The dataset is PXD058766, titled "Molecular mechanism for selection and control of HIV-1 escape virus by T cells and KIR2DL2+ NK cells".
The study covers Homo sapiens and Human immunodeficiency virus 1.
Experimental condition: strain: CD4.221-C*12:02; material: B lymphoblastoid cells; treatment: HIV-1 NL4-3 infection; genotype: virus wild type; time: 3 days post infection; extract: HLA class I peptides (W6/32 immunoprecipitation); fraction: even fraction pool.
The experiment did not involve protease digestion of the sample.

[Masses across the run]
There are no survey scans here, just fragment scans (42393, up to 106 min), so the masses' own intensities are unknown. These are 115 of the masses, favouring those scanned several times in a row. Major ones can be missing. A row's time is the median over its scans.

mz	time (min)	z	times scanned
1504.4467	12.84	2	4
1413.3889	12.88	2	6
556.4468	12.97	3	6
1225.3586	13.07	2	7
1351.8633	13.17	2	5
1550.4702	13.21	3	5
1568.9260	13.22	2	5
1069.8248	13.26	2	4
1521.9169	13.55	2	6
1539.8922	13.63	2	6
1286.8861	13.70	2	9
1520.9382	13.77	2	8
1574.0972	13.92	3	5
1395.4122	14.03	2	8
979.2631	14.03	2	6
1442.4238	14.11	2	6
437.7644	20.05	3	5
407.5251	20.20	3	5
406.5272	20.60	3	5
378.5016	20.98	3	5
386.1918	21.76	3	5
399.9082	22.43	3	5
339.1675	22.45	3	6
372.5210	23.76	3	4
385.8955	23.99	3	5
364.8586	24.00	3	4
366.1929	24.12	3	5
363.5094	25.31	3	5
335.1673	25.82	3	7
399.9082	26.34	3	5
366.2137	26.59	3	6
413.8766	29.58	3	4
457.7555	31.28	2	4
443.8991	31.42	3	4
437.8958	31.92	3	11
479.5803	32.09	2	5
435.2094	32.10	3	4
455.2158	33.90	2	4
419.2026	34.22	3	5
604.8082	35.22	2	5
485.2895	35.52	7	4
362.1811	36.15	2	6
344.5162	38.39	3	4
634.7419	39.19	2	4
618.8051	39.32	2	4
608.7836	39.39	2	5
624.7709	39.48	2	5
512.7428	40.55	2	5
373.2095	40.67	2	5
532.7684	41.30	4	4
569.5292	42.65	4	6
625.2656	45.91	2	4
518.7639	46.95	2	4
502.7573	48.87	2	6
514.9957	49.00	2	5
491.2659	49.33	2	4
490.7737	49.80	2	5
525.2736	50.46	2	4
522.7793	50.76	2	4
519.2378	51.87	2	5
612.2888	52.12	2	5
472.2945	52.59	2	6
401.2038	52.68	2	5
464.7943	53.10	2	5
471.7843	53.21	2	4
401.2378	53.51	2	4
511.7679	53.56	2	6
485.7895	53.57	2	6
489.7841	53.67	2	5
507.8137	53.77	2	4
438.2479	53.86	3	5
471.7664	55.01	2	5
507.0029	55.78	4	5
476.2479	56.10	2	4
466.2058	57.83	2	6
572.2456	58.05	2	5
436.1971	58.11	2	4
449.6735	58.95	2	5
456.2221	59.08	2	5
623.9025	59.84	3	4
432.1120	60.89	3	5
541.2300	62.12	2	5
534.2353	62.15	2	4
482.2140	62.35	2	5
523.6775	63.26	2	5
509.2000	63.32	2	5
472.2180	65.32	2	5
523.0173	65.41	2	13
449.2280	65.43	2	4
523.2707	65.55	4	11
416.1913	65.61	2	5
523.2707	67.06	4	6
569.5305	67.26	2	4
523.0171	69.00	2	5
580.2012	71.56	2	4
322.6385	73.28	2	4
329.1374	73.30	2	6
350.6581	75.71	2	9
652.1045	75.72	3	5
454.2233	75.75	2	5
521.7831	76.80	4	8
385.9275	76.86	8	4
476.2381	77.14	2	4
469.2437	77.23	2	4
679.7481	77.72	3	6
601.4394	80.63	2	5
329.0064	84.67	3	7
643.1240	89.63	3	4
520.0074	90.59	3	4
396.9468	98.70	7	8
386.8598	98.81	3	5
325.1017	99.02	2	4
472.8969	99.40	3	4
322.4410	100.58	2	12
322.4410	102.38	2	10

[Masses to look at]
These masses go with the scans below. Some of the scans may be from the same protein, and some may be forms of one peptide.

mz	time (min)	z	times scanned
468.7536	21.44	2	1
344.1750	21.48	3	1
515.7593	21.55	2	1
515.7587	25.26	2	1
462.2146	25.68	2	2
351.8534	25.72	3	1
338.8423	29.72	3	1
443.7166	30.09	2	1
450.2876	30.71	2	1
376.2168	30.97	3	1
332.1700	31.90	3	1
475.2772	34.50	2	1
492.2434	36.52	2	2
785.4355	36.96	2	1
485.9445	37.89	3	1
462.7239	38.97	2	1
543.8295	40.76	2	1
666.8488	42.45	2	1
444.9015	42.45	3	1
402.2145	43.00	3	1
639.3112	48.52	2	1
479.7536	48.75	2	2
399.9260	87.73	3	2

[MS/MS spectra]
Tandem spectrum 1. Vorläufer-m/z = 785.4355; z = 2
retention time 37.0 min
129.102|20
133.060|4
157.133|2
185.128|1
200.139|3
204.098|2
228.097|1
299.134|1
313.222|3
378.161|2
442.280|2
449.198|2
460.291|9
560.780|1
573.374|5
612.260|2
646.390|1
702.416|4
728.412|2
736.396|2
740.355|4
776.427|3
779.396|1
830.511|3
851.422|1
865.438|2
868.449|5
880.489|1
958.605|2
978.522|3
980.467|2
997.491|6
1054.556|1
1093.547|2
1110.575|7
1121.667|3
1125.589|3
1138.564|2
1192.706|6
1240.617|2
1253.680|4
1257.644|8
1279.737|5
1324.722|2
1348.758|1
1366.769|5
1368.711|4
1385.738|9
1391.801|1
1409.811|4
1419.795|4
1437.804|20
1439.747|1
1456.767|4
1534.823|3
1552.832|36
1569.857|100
Peaks accounted for: y1 (133.060) | a2 (157.133) | b2 (185.128) | int(AK) (200.139) | y2 (204.098) | b3 (313.222) | y4 (378.161) | b4-H2O (442.280) | y5 (449.198) | b4 (460.291) | b5 (573.374) | y6 (612.260) | b6 (702.416) | y7 (740.355) | parent-H2O++ (776.427) | b7 (830.511) | y8-NH3 (851.422) | y8 (868.449) | b8 (958.605) | y9-NH3 (980.467) | y9 (997.491) | y10-NH3 (1093.547) | y10 (1110.575) | b9 (1121.667) | b10 (1192.706) | y11-NH3 (1240.617) | y11 (1257.644) | b11 (1279.737) | b12-H2O (1348.758) | b12 (1366.769) | y12-NH3 (1368.711) | y12 (1385.738) | a13 (1409.811) | b13-H2O (1419.795) | b13 (1437.804) | y13-NH3 (1439.747) | y13 (1456.767) | parent (1569.857)
Peptide candidates:
  LAKFLEKKYASSAN	0.99
From: Alpha-1-antiproteinase (SERPINA1, P34955, Bos taurus), a common contaminant

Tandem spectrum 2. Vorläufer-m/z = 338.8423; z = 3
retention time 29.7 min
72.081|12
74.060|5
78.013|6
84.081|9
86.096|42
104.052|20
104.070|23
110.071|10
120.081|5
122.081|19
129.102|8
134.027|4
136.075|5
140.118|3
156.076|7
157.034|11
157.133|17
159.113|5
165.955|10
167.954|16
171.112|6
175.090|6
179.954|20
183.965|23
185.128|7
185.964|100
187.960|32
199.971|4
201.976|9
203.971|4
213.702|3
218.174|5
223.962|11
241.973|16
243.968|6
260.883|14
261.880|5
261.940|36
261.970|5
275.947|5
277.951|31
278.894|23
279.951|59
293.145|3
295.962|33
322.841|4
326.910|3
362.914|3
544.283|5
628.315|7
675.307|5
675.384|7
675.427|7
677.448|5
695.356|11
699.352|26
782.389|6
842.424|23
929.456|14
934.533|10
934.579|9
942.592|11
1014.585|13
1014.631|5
Peaks accounted for: immonium T (74.060) | immonium L/I (86.096) | immonium M (104.052) | immonium H (110.071) | y1 (156.076) | a2 (175.090) | y5 (628.315) | y6 (699.352) | b8-NH3 (842.424)
Peptide candidates:
  MAIANTRTH	0.85
  something else	0.15
From: DNA-directed RNA polymerase II subunit RPB2 (POLR2B, P30876)

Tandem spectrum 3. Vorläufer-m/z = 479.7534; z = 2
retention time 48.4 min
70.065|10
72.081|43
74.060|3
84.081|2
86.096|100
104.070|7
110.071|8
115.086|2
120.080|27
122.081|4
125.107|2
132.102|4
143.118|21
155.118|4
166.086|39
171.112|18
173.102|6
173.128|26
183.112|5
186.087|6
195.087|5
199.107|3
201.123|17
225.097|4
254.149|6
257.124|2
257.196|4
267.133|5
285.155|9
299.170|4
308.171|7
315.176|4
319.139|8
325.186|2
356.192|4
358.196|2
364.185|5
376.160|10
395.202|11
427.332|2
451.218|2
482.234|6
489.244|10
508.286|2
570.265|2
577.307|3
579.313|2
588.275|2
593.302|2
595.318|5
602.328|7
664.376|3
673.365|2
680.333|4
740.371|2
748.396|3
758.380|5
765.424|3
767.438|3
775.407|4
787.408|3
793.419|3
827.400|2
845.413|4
Peaks accounted for: immonium P (70.065) | immonium V (72.081) | immonium T (74.060) | immonium L/I (86.096) | immonium H (110.071) | immonium F (120.080) | int(AV-CO) (143.118) | y1 (166.086) | int(AV) (171.112) | a2 (173.128) | b2-H2O (183.112) | int(PT) (199.107) | b2 (201.123) | int(HS) (225.097) | b3-H2O (254.149) | y2 (267.133) | int(AVH) (308.171) | y3 (364.185) | int(SAVH) (395.202) | y4 (451.218) | b5 (508.286) | y5-H2O (570.265) | b6-H2O (577.307) | y5 (588.275) | b6 (595.318) | y7-H2O (740.371) | y7 (758.380) | a8 (765.424) | b8-H2O (775.407) | b8 (793.419) | y8-H2O (827.400) | y8 (845.413)
Peptide candidates:
  LSAVHSPTF	0.99
From: Ribonucleoprotein PTB-binding 1 (RAVER1, Q8IY67)

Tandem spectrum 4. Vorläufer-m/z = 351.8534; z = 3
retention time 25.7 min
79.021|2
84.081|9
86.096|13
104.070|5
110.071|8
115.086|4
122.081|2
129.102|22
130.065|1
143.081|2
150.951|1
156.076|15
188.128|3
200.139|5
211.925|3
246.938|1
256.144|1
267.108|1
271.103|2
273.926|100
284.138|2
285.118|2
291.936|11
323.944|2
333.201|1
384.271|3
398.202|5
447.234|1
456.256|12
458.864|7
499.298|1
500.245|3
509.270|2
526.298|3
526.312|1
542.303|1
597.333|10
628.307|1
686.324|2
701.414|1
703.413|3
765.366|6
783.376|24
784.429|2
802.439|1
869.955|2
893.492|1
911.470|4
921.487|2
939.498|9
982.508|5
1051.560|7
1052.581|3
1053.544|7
Peaks accounted for: immonium K-NH3 (84.081) | immonium H (110.071) | a2 (115.086) | b2 (143.081) | y1 (156.076) | y2 (271.103) | y7-H2O++ (447.234) | y4 (500.245) | int(PWTKD) (628.307) | y5 (686.324) | y6-H2O (765.366) | y6 (783.376) | y7 (911.470) | y8 (982.508) | parent (1053.544)
Peptide candidates:
  AAKPWTKDH	0.99
From: COP9 signalosome complex subunit 5 (COPS5, Q92905)

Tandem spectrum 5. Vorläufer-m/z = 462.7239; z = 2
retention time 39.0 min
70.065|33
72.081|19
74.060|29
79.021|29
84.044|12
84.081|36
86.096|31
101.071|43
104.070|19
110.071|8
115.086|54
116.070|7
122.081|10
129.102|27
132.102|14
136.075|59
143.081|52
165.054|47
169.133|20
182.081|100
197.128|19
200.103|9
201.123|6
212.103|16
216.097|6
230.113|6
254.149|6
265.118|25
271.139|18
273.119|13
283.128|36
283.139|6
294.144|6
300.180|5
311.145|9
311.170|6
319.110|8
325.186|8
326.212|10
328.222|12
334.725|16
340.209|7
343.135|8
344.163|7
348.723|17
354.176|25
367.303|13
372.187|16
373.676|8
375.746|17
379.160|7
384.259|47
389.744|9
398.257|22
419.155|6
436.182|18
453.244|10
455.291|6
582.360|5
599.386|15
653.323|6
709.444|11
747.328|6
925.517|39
Peaks accounted for: immonium V (72.081) | immonium T (74.060) | immonium Q-NH3 (84.044) | immonium Q (101.071) | a2 (115.086) | immonium Y (136.075) | b2 (143.081) | y1 (182.081) | y2-H2O (265.118) | b3 (271.139) | int(GNT) (273.119) | y2 (283.128) | b4-H2O (354.176) | b4 (372.187) | y3-H2O (379.160) | y4-H2O (436.182) | b5-H2O (453.244)
Peptide candidates:
  AAQTVGNTY	0.99
From: UBX domain-containing protein 4 (UBXN4, Q92575)

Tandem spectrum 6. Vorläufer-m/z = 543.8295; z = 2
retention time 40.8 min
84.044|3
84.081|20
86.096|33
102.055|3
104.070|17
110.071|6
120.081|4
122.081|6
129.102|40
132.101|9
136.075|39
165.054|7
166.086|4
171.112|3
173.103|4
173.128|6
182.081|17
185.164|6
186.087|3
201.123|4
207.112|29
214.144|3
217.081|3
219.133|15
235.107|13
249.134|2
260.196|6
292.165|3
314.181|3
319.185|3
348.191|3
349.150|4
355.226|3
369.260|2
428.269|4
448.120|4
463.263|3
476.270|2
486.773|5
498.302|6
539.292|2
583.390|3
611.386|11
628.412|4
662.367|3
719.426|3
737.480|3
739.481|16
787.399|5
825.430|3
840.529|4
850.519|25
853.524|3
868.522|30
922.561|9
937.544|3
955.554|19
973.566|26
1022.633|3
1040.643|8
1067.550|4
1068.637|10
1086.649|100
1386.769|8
Peaks accounted for: immonium E-H2O (84.044) | immonium K-NH3 (84.081) | immonium L/I (86.096) | immonium E (102.055) | y1 (132.101) | a2 (185.164) | y2-H2O (201.123) | y2 (219.133) | b3 (369.260) | y4 (476.270) | b4 (498.302) | a5 (583.390) | b5 (611.386) | b6 (739.481) | a7 (840.529) | b7-H2O (850.519) | b7 (868.522) | b8-H2O (937.544) | b8 (955.554) | parent (1086.649)
Peptide candidates:
  VIREIKESI	0.70
  LDIRLKESI	0.25
More than one peptide fits the precursor and some of the fragments.
From: Protein ITPRID2 (ITPRID2, P28290), if the peptide is right

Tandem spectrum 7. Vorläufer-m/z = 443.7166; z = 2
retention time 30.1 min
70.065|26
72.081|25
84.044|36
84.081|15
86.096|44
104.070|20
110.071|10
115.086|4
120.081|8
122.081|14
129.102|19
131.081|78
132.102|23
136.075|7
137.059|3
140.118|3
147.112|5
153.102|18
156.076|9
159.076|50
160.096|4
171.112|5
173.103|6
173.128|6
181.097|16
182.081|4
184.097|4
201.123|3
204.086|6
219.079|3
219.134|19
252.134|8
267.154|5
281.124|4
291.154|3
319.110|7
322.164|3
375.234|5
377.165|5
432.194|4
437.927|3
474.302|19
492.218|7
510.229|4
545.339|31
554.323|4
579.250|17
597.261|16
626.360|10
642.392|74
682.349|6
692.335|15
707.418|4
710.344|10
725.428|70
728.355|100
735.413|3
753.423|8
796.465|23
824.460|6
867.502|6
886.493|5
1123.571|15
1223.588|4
Peaks accounted for: immonium P (70.065) | immonium L/I (86.096) | immonium H (110.071) | a2 (131.081) | y1 (132.102) | b2 (159.076) | y2-H2O (201.123) | y2 (219.134) | int(PSHST) (510.229) | int(PSHSTS) (597.261) | y7-H2O (710.344) | y7 (728.355)
Peptide candidates:
  SAPSHSTSL	0.30
  something else	0.70
From: Kelch-like protein 26 (KLHL26, Q53HC5), if the peptide is right

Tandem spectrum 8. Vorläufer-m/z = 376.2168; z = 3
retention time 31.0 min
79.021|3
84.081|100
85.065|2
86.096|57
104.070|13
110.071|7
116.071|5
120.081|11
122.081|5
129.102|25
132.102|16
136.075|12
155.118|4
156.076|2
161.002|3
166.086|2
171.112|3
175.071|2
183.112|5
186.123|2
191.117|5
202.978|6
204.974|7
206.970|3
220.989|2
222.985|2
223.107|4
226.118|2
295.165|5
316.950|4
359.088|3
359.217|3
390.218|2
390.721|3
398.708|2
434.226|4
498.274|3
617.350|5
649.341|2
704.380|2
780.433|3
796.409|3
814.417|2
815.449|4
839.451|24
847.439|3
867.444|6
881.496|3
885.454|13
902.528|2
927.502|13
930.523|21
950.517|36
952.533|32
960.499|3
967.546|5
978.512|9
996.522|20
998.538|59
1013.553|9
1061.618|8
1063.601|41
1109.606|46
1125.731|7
Peaks accounted for: immonium K-NH3 (84.081) | immonium L/I (86.096) | immonium F (120.081) | y1 (132.102) | immonium Y (136.075) | b2-NH3 (183.112) | y2 (295.165) | y6++ (390.721) | b8++ (498.274) | b5 (617.350) | y6 (780.433) | b7-NH3 (815.449) | y7 (927.502) | b8-NH3 (978.512) | y8 (998.538)
Peptide candidates:
  KAFNRKSYL	0.90
  KAFRNKSYL	0.10
More than one peptide fits the precursor and some of the fragments.
From: Zinc finger protein 264 (ZNF264, O43296)

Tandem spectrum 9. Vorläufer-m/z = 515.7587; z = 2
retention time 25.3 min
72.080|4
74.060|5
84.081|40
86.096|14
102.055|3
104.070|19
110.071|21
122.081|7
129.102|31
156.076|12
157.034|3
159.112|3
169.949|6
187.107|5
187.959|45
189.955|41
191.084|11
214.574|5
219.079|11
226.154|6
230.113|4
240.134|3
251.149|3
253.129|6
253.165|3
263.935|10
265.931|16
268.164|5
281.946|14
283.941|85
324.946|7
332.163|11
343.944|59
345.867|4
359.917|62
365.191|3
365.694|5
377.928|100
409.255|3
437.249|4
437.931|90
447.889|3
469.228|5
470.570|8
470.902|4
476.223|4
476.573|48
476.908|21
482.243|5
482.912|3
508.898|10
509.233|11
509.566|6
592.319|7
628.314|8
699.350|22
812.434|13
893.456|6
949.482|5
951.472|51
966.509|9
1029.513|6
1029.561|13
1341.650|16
Relative to scan 2, this peptide measures about 16.00 Da heavier. Recurring here: that scan's y1, y5 and y6.
Peaks accounted for: immonium T (74.060) | immonium L/I (86.096) | immonium H (110.071) | y1 (156.076) | a2 (191.084) | b2 (219.079) | b3-CH4SO (268.164) | b3 (332.163) | y5 (628.314) | y6 (699.350) | y7 (812.434)
Peptide candidates:
  M[Oxidation]AIANTRTH	0.90
From: DNA-directed RNA polymerase II subunit RPB2 (POLR2B, P30876)

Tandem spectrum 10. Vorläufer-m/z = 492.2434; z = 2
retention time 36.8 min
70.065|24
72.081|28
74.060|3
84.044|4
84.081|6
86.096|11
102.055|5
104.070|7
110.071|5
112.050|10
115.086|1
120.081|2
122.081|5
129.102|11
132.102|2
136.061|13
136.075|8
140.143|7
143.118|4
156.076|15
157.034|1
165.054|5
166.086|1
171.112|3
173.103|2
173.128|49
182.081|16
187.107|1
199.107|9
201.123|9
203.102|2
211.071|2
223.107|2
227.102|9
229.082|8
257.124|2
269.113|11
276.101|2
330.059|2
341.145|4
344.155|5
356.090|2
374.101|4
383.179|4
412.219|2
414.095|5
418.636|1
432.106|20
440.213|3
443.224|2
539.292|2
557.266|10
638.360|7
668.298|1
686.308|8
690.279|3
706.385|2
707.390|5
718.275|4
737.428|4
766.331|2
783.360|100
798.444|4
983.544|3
Peaks accounted for: immonium P (70.065) | immonium V (72.081) | immonium T (74.060) | immonium E-H2O (84.044) | immonium L/I (86.096) | immonium E (102.055) | immonium H (110.071) | y1 (156.076) | a2 (173.128) | int(VS) (187.107) | int(PE-CO) (199.107) | b2 (201.123) | int(PE) (227.102) | y2 (257.124) | int(PEN) (341.145) | y3 (344.155) | y7-H2O++ (383.179) | y8-NH3++ (440.213) | y4 (443.224) | y5 (557.266) | y6-H2O (668.298) | y6 (686.308) | y7-NH3 (766.331) | y7 (783.360)
Peptide candidates:
  SIPENVSTH	0.99
From: Kinesin-like protein KIF11 (KIF11, P52732)

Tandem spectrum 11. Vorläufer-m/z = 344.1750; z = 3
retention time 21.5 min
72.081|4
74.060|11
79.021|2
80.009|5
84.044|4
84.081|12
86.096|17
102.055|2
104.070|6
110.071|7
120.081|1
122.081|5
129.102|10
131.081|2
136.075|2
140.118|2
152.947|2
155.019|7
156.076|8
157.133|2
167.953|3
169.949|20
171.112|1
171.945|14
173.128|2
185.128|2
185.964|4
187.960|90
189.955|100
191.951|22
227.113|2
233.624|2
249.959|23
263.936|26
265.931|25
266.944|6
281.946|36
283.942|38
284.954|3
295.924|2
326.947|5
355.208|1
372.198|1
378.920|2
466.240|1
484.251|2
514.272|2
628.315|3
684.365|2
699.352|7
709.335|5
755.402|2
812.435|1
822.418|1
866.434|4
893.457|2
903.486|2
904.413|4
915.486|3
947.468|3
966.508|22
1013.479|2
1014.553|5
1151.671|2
The same neutral mass as scan 9, at another charge, but 4 min earlier. Shared peaks include that scan's y1, y5, y6 and y7.
Peaks accounted for: immonium T (74.060) | immonium L/I (86.096) | immonium H (110.071) | y1 (156.076) | y4 (514.272) | y5 (628.315) | y6 (699.352) | y7 (812.435)
Peptide candidates:
  M[Oxidation]AIANTRTH	0.90
From: DNA-directed RNA polymerase II subunit RPB2 (POLR2B, P30876)

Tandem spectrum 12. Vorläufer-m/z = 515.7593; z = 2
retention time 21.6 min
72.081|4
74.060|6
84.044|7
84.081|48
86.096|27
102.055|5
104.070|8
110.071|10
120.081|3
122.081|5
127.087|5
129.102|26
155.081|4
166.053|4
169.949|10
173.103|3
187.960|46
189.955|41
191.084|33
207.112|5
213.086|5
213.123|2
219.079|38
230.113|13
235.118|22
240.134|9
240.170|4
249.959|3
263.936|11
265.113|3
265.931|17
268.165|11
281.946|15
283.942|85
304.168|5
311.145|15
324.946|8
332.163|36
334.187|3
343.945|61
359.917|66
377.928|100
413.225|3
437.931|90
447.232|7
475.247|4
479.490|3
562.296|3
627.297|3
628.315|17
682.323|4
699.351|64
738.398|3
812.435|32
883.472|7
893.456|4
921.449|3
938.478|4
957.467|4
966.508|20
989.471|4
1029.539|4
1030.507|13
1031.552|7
The same neutral mass as scan 11, in a different charge state and at about the same time. Recurring here: scan 11's y5, y6 and y7.
Peaks accounted for: immonium T (74.060) | immonium L/I (86.096) | immonium H (110.071) | b2-CH4SO (155.081) | a2 (191.084) | b2 (219.079) | b3-CH4SO (268.165) | a3 (304.168) | b3 (332.163) | y3 (413.225) | y5 (628.315) | y6-NH3 (682.323) | y6 (699.351) | y7 (812.435) | y8 (883.472) | parent (1030.507)
Peptide candidates:
  M[Oxidation]AIANTRTH	0.99
From: DNA-directed RNA polymerase II subunit RPB2 (POLR2B, P30876)

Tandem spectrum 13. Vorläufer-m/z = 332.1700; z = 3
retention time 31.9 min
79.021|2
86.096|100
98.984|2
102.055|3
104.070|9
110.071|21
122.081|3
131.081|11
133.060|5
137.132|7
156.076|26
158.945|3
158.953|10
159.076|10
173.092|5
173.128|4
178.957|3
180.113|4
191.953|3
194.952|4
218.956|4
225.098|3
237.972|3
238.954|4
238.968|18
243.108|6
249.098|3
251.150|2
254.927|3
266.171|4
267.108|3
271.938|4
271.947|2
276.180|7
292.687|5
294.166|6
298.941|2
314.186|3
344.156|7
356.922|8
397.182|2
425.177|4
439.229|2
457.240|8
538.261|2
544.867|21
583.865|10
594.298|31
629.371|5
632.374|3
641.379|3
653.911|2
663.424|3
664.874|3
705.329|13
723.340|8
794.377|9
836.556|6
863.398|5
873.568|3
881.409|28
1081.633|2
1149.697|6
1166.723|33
Peaks accounted for: immonium L/I (86.096) | immonium E (102.055) | immonium H (110.071) | int(SA-CO) (131.081) | y1 (156.076) | int(SA) (159.076) | a2 (173.128) | y2-H2O (225.098) | y2 (243.108) | int(EH-H2O) (249.098) | int(HL) (251.150) | int(EH) (267.108) | y3 (344.156) | int(SAEH) (425.177) | y4-H2O (439.229) | y4 (457.240) | b5 (538.261) | y5 (594.298) | y6-H2O (705.329) | y6 (723.340) | y7 (794.377) | y8-H2O (863.398) | y8 (881.409)
Peptide candidates:
  ISAEHLTSH	0.99
From: Muscleblind-like protein 1 (MBNL1, Q9NR56)

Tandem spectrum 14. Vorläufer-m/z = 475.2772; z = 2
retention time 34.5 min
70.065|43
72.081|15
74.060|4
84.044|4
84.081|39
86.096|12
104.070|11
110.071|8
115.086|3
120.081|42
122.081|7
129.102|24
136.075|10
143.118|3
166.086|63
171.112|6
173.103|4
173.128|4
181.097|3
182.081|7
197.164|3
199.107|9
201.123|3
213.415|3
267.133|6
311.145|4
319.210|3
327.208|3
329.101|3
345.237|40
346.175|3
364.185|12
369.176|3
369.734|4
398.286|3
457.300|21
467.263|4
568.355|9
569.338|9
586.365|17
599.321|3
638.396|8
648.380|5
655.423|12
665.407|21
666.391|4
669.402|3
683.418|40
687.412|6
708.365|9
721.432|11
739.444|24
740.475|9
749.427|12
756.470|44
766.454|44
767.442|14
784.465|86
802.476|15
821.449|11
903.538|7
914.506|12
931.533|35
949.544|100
Peaks accounted for: immonium P (70.065) | immonium T (74.060) | immonium K-NH3 (84.081) | immonium L/I (86.096) | immonium F (120.081) | y1 (166.086) | int(PT-CO) (171.112) | int(PT-H2O) (181.097) | int(PT) (199.107) | y2 (267.133) | y3-H2O (346.175) | y3 (364.185) | b3 (398.286) | b5-H2O (568.355) | b5-NH3 (569.338) | b5 (586.365) | a6 (655.423) | b6-H2O (665.407) | b6-NH3 (666.391) | b6 (683.418) | y6 (708.365) | a7 (756.470) | b7-H2O (766.454) | b7-NH3 (767.442) | b7 (784.465) | y7 (821.449) | parent (949.544)
Peptide candidates:
  KIRTSPTF	0.99
From: Large ribosomal subunit protein uL23 (RPL23A, P62750)

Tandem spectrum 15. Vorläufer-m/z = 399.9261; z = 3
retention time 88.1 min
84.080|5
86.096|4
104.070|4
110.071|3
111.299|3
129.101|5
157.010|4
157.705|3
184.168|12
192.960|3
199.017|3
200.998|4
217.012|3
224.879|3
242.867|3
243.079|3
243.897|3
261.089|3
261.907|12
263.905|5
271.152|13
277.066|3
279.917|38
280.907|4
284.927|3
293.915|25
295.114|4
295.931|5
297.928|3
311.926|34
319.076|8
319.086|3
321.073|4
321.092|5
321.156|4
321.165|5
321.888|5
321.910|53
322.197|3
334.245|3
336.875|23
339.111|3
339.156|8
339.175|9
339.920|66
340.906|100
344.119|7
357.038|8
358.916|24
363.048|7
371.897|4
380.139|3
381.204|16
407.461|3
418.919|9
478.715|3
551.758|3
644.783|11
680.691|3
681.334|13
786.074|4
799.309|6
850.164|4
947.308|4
Peaks accounted for: no assignments
Peptide candidates: no confident match

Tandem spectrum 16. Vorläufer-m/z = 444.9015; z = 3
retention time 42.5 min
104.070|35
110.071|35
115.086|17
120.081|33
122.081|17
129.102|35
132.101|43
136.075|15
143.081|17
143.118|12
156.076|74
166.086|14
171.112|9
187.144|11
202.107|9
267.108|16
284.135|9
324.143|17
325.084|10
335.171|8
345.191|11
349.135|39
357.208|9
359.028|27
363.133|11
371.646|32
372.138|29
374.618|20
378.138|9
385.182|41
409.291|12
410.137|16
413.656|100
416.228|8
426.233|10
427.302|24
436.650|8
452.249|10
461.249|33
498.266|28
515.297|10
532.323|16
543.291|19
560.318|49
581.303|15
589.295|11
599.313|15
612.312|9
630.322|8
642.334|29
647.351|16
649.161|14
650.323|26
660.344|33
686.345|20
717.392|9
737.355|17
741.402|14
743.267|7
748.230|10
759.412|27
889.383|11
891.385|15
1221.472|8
Peaks accounted for: immonium H (110.071) | immonium F (120.081) | y1 (156.076) | y2-NH3 (267.108) | y2 (284.135) | y3 (385.182) | b4 (461.249) | y4 (498.266) | a5 (532.323) | b5-NH3 (543.291) | b5 (560.318) | y5-H2O (581.303) | y5 (599.313) | b6-NH3 (630.322) | b6 (647.351) | y6 (686.345)
Peptide candidates:
  KAFNVSSTLTQH	0.99
From: Zinc finger protein 724 (ZNF724, A8MTY0)

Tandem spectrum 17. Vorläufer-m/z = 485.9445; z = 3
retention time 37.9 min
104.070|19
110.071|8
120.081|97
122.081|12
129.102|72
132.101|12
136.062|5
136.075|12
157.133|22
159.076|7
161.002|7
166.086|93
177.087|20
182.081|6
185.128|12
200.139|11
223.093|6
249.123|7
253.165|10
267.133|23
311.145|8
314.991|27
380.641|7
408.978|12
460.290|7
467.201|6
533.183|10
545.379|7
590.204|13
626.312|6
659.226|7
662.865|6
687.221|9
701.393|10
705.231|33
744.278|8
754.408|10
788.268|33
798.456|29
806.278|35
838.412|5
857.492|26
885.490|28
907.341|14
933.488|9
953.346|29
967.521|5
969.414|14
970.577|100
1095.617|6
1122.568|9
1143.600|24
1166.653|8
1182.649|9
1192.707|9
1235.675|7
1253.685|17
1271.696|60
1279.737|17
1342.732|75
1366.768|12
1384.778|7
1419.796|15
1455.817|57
Compared with scan 1, this peptide measures about 114.04 Da lighter. Shared peaks include that scan's b2, b4, b10, b11 and b12. Moved by the same mass: scan 1's y7 to 626.312 (y6 here), y8 to 754.408 (y7 here), y11 to 1143.600 (y10 here), y12 to 1271.696 (y11 here), y13 to 1342.732 (y12 here).
Peaks accounted for: immonium F (120.081) | immonium Y (136.075) | a2 (157.133) | y2-H2O (159.076) | y2 (177.087) | b2 (185.128) | b4 (460.290) | y6 (626.312) | y12-H2O++ (662.865) | y7 (754.408) | y10 (1143.600) | b10 (1192.707) | y11-H2O (1253.685) | y11 (1271.696) | b11 (1279.737) | y12 (1342.732) | b12 (1366.768) | parent (1455.817)
Peptide candidates:
  LAKFLEKKYASSA	0.99
From: Alpha-1-antiproteinase (SERPINA1, P34955, Bos taurus), a common contaminant

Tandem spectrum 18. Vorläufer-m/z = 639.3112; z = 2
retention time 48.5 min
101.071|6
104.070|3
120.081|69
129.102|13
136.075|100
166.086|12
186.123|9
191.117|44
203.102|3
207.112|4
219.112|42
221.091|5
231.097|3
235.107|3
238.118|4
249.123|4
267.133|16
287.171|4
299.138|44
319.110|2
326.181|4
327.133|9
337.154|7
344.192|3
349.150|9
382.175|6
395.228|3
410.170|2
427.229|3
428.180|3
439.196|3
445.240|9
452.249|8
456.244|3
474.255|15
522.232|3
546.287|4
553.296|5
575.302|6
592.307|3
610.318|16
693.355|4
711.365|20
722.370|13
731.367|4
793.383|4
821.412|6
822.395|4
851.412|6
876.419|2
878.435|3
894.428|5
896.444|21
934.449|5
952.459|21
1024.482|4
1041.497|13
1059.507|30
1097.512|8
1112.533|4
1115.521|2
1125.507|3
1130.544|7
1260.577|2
Peaks accounted for: immonium Q (101.071) | immonium F (120.081) | immonium Y (136.075) | y1 (166.086) | int(GK) (186.123) | a2 (191.117) | int(AY-CO) (207.112) | b2 (219.112) | int(YG) (221.091) | int(AY) (235.107) | y2-H2O (249.123) | y2 (267.133) | int(TGK) (287.171) | int(GTGK) (344.192) | int(YGQ) (349.150) | b3 (382.175) | y3 (395.228) | b4 (439.196) | y4 (452.249) | y5 (553.296) | y6-H2O (592.307) | y6 (610.318) | y7-H2O (693.355) | y7 (711.365) | y8-H2O (821.412) | y8-NH3 (822.395) | y9-H2O (878.435) | y9 (896.444) | y10-H2O (1041.497) | y10 (1059.507) | b11 (1112.533) | y11 (1130.544)
Peptide candidates:
  FAYGQTGTGKTF	0.99
From: Kinesin-like protein KIF11 (KIF11, P52732) (or a close relative)

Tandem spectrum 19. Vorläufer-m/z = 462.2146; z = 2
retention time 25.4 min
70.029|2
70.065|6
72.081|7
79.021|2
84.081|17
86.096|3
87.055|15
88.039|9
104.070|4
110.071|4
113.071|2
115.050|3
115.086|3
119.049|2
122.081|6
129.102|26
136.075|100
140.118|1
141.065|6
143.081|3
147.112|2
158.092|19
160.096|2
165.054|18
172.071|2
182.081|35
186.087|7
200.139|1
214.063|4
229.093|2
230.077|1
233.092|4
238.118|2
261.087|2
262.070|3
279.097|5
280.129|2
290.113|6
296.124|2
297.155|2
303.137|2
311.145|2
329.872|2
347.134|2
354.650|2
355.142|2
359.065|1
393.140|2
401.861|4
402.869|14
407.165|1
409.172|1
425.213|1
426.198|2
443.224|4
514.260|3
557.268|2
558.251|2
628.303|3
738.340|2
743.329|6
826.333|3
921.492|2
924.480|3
Peaks accounted for: immonium K-NH3 (84.081) | a1 (87.055) | int(GG) (115.050) | immonium Y (136.075) | a2 (158.092) | int(GN) (172.071) | y1 (182.081) | b2 (186.087) | int(AK) (200.139) | int(GGN) (229.093) | y2-NH3 (279.097) | y2 (296.124) | b3-NH3 (297.155) | y4-NH3 (393.140) | b4-H2O (425.213) | b4-NH3 (426.198) | b4 (443.224) | b5 (514.260) | b7 (628.303) | y7 (738.340)
Peptide candidates:
  NAKEAGGNY	0.99
From: Paired amphipathic helix protein Sin3a (SIN3A, Q96ST3)

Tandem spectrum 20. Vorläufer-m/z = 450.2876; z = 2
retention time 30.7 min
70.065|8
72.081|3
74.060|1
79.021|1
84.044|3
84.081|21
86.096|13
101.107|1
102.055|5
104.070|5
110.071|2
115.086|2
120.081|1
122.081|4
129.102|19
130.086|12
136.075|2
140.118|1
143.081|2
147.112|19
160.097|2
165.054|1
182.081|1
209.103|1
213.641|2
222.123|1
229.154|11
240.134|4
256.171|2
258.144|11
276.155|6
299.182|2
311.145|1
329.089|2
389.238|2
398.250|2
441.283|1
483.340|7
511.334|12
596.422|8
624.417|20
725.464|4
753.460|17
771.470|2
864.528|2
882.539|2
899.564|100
Peaks accounted for: immonium V (72.081) | immonium E-H2O (84.044) | immonium K-NH3 (84.081) | immonium L/I (86.096) | immonium K (101.107) | immonium E (102.055) | a2 (115.086) | y1-H2O (129.102) | y1-NH3 (130.086) | b2 (143.081) | y1 (147.112) | b5++ (256.171) | y2-H2O (258.144) | y2 (276.155) | b3 (299.182) | y3 (389.238) | b4 (398.250) | parent-H2O++ (441.283) | a5 (483.340) | b5 (511.334) | a6 (596.422) | b6 (624.417) | a7 (725.464) | b7 (753.460) | parent (899.564)
Peptide candidates:
  AARVIIEK	0.95
From: Small ribosomal subunit protein eS17 (RPS17, P08708)

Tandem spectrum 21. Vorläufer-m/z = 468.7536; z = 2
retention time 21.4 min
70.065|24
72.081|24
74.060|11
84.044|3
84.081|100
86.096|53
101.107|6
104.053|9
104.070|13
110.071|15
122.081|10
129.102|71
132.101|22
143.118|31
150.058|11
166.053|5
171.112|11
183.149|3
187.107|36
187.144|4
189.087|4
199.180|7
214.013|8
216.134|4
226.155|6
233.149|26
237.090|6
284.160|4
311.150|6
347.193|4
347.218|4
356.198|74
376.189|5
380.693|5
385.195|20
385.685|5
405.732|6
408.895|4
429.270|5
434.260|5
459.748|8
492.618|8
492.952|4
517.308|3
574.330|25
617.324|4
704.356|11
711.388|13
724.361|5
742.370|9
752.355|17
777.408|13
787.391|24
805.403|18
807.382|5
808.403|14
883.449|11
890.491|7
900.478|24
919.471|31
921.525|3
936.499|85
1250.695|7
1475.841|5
Peaks accounted for: immonium T (74.060) | immonium E-H2O (84.044) | immonium K-NH3 (84.081) | immonium L/I (86.096) | a1 (101.107) | y1 (132.101) | b2 (216.134) | y2 (233.149) | parent-H2O++ (459.748) | b6 (617.324) | b7 (704.356) | a8 (777.408) | b8-H2O (787.391) | b8 (805.403) | y8 (808.403) | parent (936.499)
Peptide candidates:
  KSKESGSTL	0.99
From: MYND-type zinc finger-containing chromatin reader ZMYND8 (ZMYND8, Q9ULU4)

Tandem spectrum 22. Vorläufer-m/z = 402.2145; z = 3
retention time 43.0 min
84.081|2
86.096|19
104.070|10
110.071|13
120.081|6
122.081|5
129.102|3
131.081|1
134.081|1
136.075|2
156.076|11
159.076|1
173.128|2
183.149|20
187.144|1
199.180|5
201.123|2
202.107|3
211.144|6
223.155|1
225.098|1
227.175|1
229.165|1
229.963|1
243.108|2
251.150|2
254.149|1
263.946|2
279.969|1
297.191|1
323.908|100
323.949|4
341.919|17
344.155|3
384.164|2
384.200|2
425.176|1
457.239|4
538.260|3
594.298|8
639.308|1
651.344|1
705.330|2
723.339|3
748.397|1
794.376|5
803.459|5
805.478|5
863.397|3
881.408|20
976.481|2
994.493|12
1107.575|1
Compared with scan 13, this peptide measures about 210.13 Da heavier. Recurring here: that scan's y1, y2, y3, y4, y5, y6, y7 and y8. Moved by the same mass: that scan's b5 to 748.397 (b7 here).
Peaks accounted for: immonium L/I (86.096) | immonium H (110.071) | int(SA-CO) (131.081) | y1 (156.076) | int(SA) (159.076) | int(IS-CO) (173.128) | a2 (183.149) | int(II-CO) (199.180) | int(IS) (201.123) | b2 (211.144) | int(HL-CO) (223.155) | y2-H2O (225.098) | int(II) (227.175) | y2 (243.108) | int(HL) (251.150) | y3 (344.155) | int(SAEH) (425.176) | y4 (457.239) | y5 (594.298) | y6-H2O (705.330) | y6 (723.339) | b7 (748.397) | y7 (794.376) | y8-H2O (863.397) | y8 (881.408) | y9-H2O (976.481) | y9 (994.493) | y10 (1107.575)
Peptide candidates:
  PIISAEHLTSH	0.99
From: Muscleblind-like protein 1 (MBNL1, Q9NR56)

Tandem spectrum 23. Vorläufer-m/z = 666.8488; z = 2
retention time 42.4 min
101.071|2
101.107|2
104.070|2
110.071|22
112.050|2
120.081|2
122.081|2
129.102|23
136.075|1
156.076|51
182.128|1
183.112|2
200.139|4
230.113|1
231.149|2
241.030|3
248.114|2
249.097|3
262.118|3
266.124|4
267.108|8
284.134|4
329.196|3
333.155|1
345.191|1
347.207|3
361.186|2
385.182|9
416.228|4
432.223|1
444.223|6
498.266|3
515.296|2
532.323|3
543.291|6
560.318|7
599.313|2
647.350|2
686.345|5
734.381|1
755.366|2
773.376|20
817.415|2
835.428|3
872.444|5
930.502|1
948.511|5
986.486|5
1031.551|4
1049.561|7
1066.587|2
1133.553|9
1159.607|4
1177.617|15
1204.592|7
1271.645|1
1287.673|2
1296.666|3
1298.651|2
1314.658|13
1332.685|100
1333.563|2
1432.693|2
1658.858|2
Same neutral mass as scan 16, in a different charge state and at about the same time. Shared peaks include that scan's b5, b6, y1, y2, y3, y4, y5 and y6.
Peaks accounted for: immonium Q (101.071) | a1 (101.107) | immonium H (110.071) | immonium F (120.081) | y1 (156.076) | b2-H2O (182.128) | b2-NH3 (183.112) | b2 (200.139) | int(TQ) (230.113) | int(FN) (262.118) | y2-H2O (266.124) | y2-NH3 (267.108) | y2 (284.134) | b3-H2O (329.196) | int(AFN) (333.155) | b3 (347.207) | int(FNV) (361.186) | y3 (385.182) | int(AFNV) (432.223) | b4-NH3 (444.223) | y4 (498.266) | a5 (532.323) | b5-NH3 (543.291) | b5 (560.318) | y5 (599.313) | b6 (647.350) | y6 (686.345) | b7 (734.381) | y7-H2O (755.366) | y7 (773.376) | b8-H2O (817.415) | b8 (835.428) | y8 (872.444) | b9-H2O (930.502) | b9 (948.511) | y9 (986.486) | b10-H2O (1031.551) | b10 (1049.561) | y10 (1133.553) | b11-H2O (1159.607) | b11 (1177.617) | y11 (1204.592) | parent (1332.685)
Peptide candidates:
  KAFNVSSTLTQH	0.99
From: Zinc finger protein 724 (ZNF724, A8MTY0)

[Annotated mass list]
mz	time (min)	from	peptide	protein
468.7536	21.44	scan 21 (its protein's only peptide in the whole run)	KSKESGSTL	ZMYND8 (rests on one peptide)
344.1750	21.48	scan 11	M[Oxidation]AIANTRTH	POLR2B
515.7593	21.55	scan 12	M[Oxidation]AIANTRTH	POLR2B
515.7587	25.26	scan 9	M[Oxidation]AIANTRTH	POLR2B
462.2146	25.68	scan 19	NAKEAGGNY	SIN3A
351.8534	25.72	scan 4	AAKPWTKDH	COPS5
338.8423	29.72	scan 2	MAIANTRTH	POLR2B
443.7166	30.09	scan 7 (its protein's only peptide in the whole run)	SAPSHSTSL (only a guess)	KLHL26, if the peptide is right (rests on one peptide)
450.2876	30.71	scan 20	AARVIIEK	RPS17
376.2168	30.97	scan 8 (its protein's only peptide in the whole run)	KAFNRKSYL	ZNF264 (rests on one peptide)
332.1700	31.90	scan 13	ISAEHLTSH	MBNL1
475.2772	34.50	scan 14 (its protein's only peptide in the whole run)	KIRTSPTF	RPL23A (rests on one peptide)
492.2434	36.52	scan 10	SIPENVSTH	KIF11
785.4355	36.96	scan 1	LAKFLEKKYASSAN	SERPINA1 of Bos taurus, a contaminant
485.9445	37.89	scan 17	LAKFLEKKYASSA	SERPINA1 of Bos taurus, a contaminant
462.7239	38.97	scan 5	AAQTVGNTY	UBXN4
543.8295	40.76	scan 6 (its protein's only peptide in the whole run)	VIREIKESI (uncertain)	ITPRID2, if the peptide is right (rests on one peptide)
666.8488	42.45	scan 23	KAFNVSSTLTQH	ZNF724
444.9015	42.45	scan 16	KAFNVSSTLTQH	ZNF724
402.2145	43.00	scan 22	PIISAEHLTSH	MBNL1
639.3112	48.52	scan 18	FAYGQTGTGKTF	KIF11 (or a close relative)
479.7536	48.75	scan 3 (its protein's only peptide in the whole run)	LSAVHSPTF	RAVER1 (rests on one peptide)
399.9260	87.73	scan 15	unknown	-

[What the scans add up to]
- Scans 1 and 17: 2 peptides of Alpha-1-antiproteinase (SERPINA1, P34955, Bos taurus), a common contaminant. These scans cover residues 294-307 of its 416 residues.
- Scans 10 and 18: 2 peptides of Kinesin-like protein KIF11 (KIF11, P52732). These scans cover residues 102-113 and 591-599 of its 1056 residues. 1 of the peptides could also come from a close relative.
- Scans 13 and 22: 2 peptides of Muscleblind-like protein 1 (MBNL1, Q9NR56). These scans cover residues 372-382 of its 388 residues.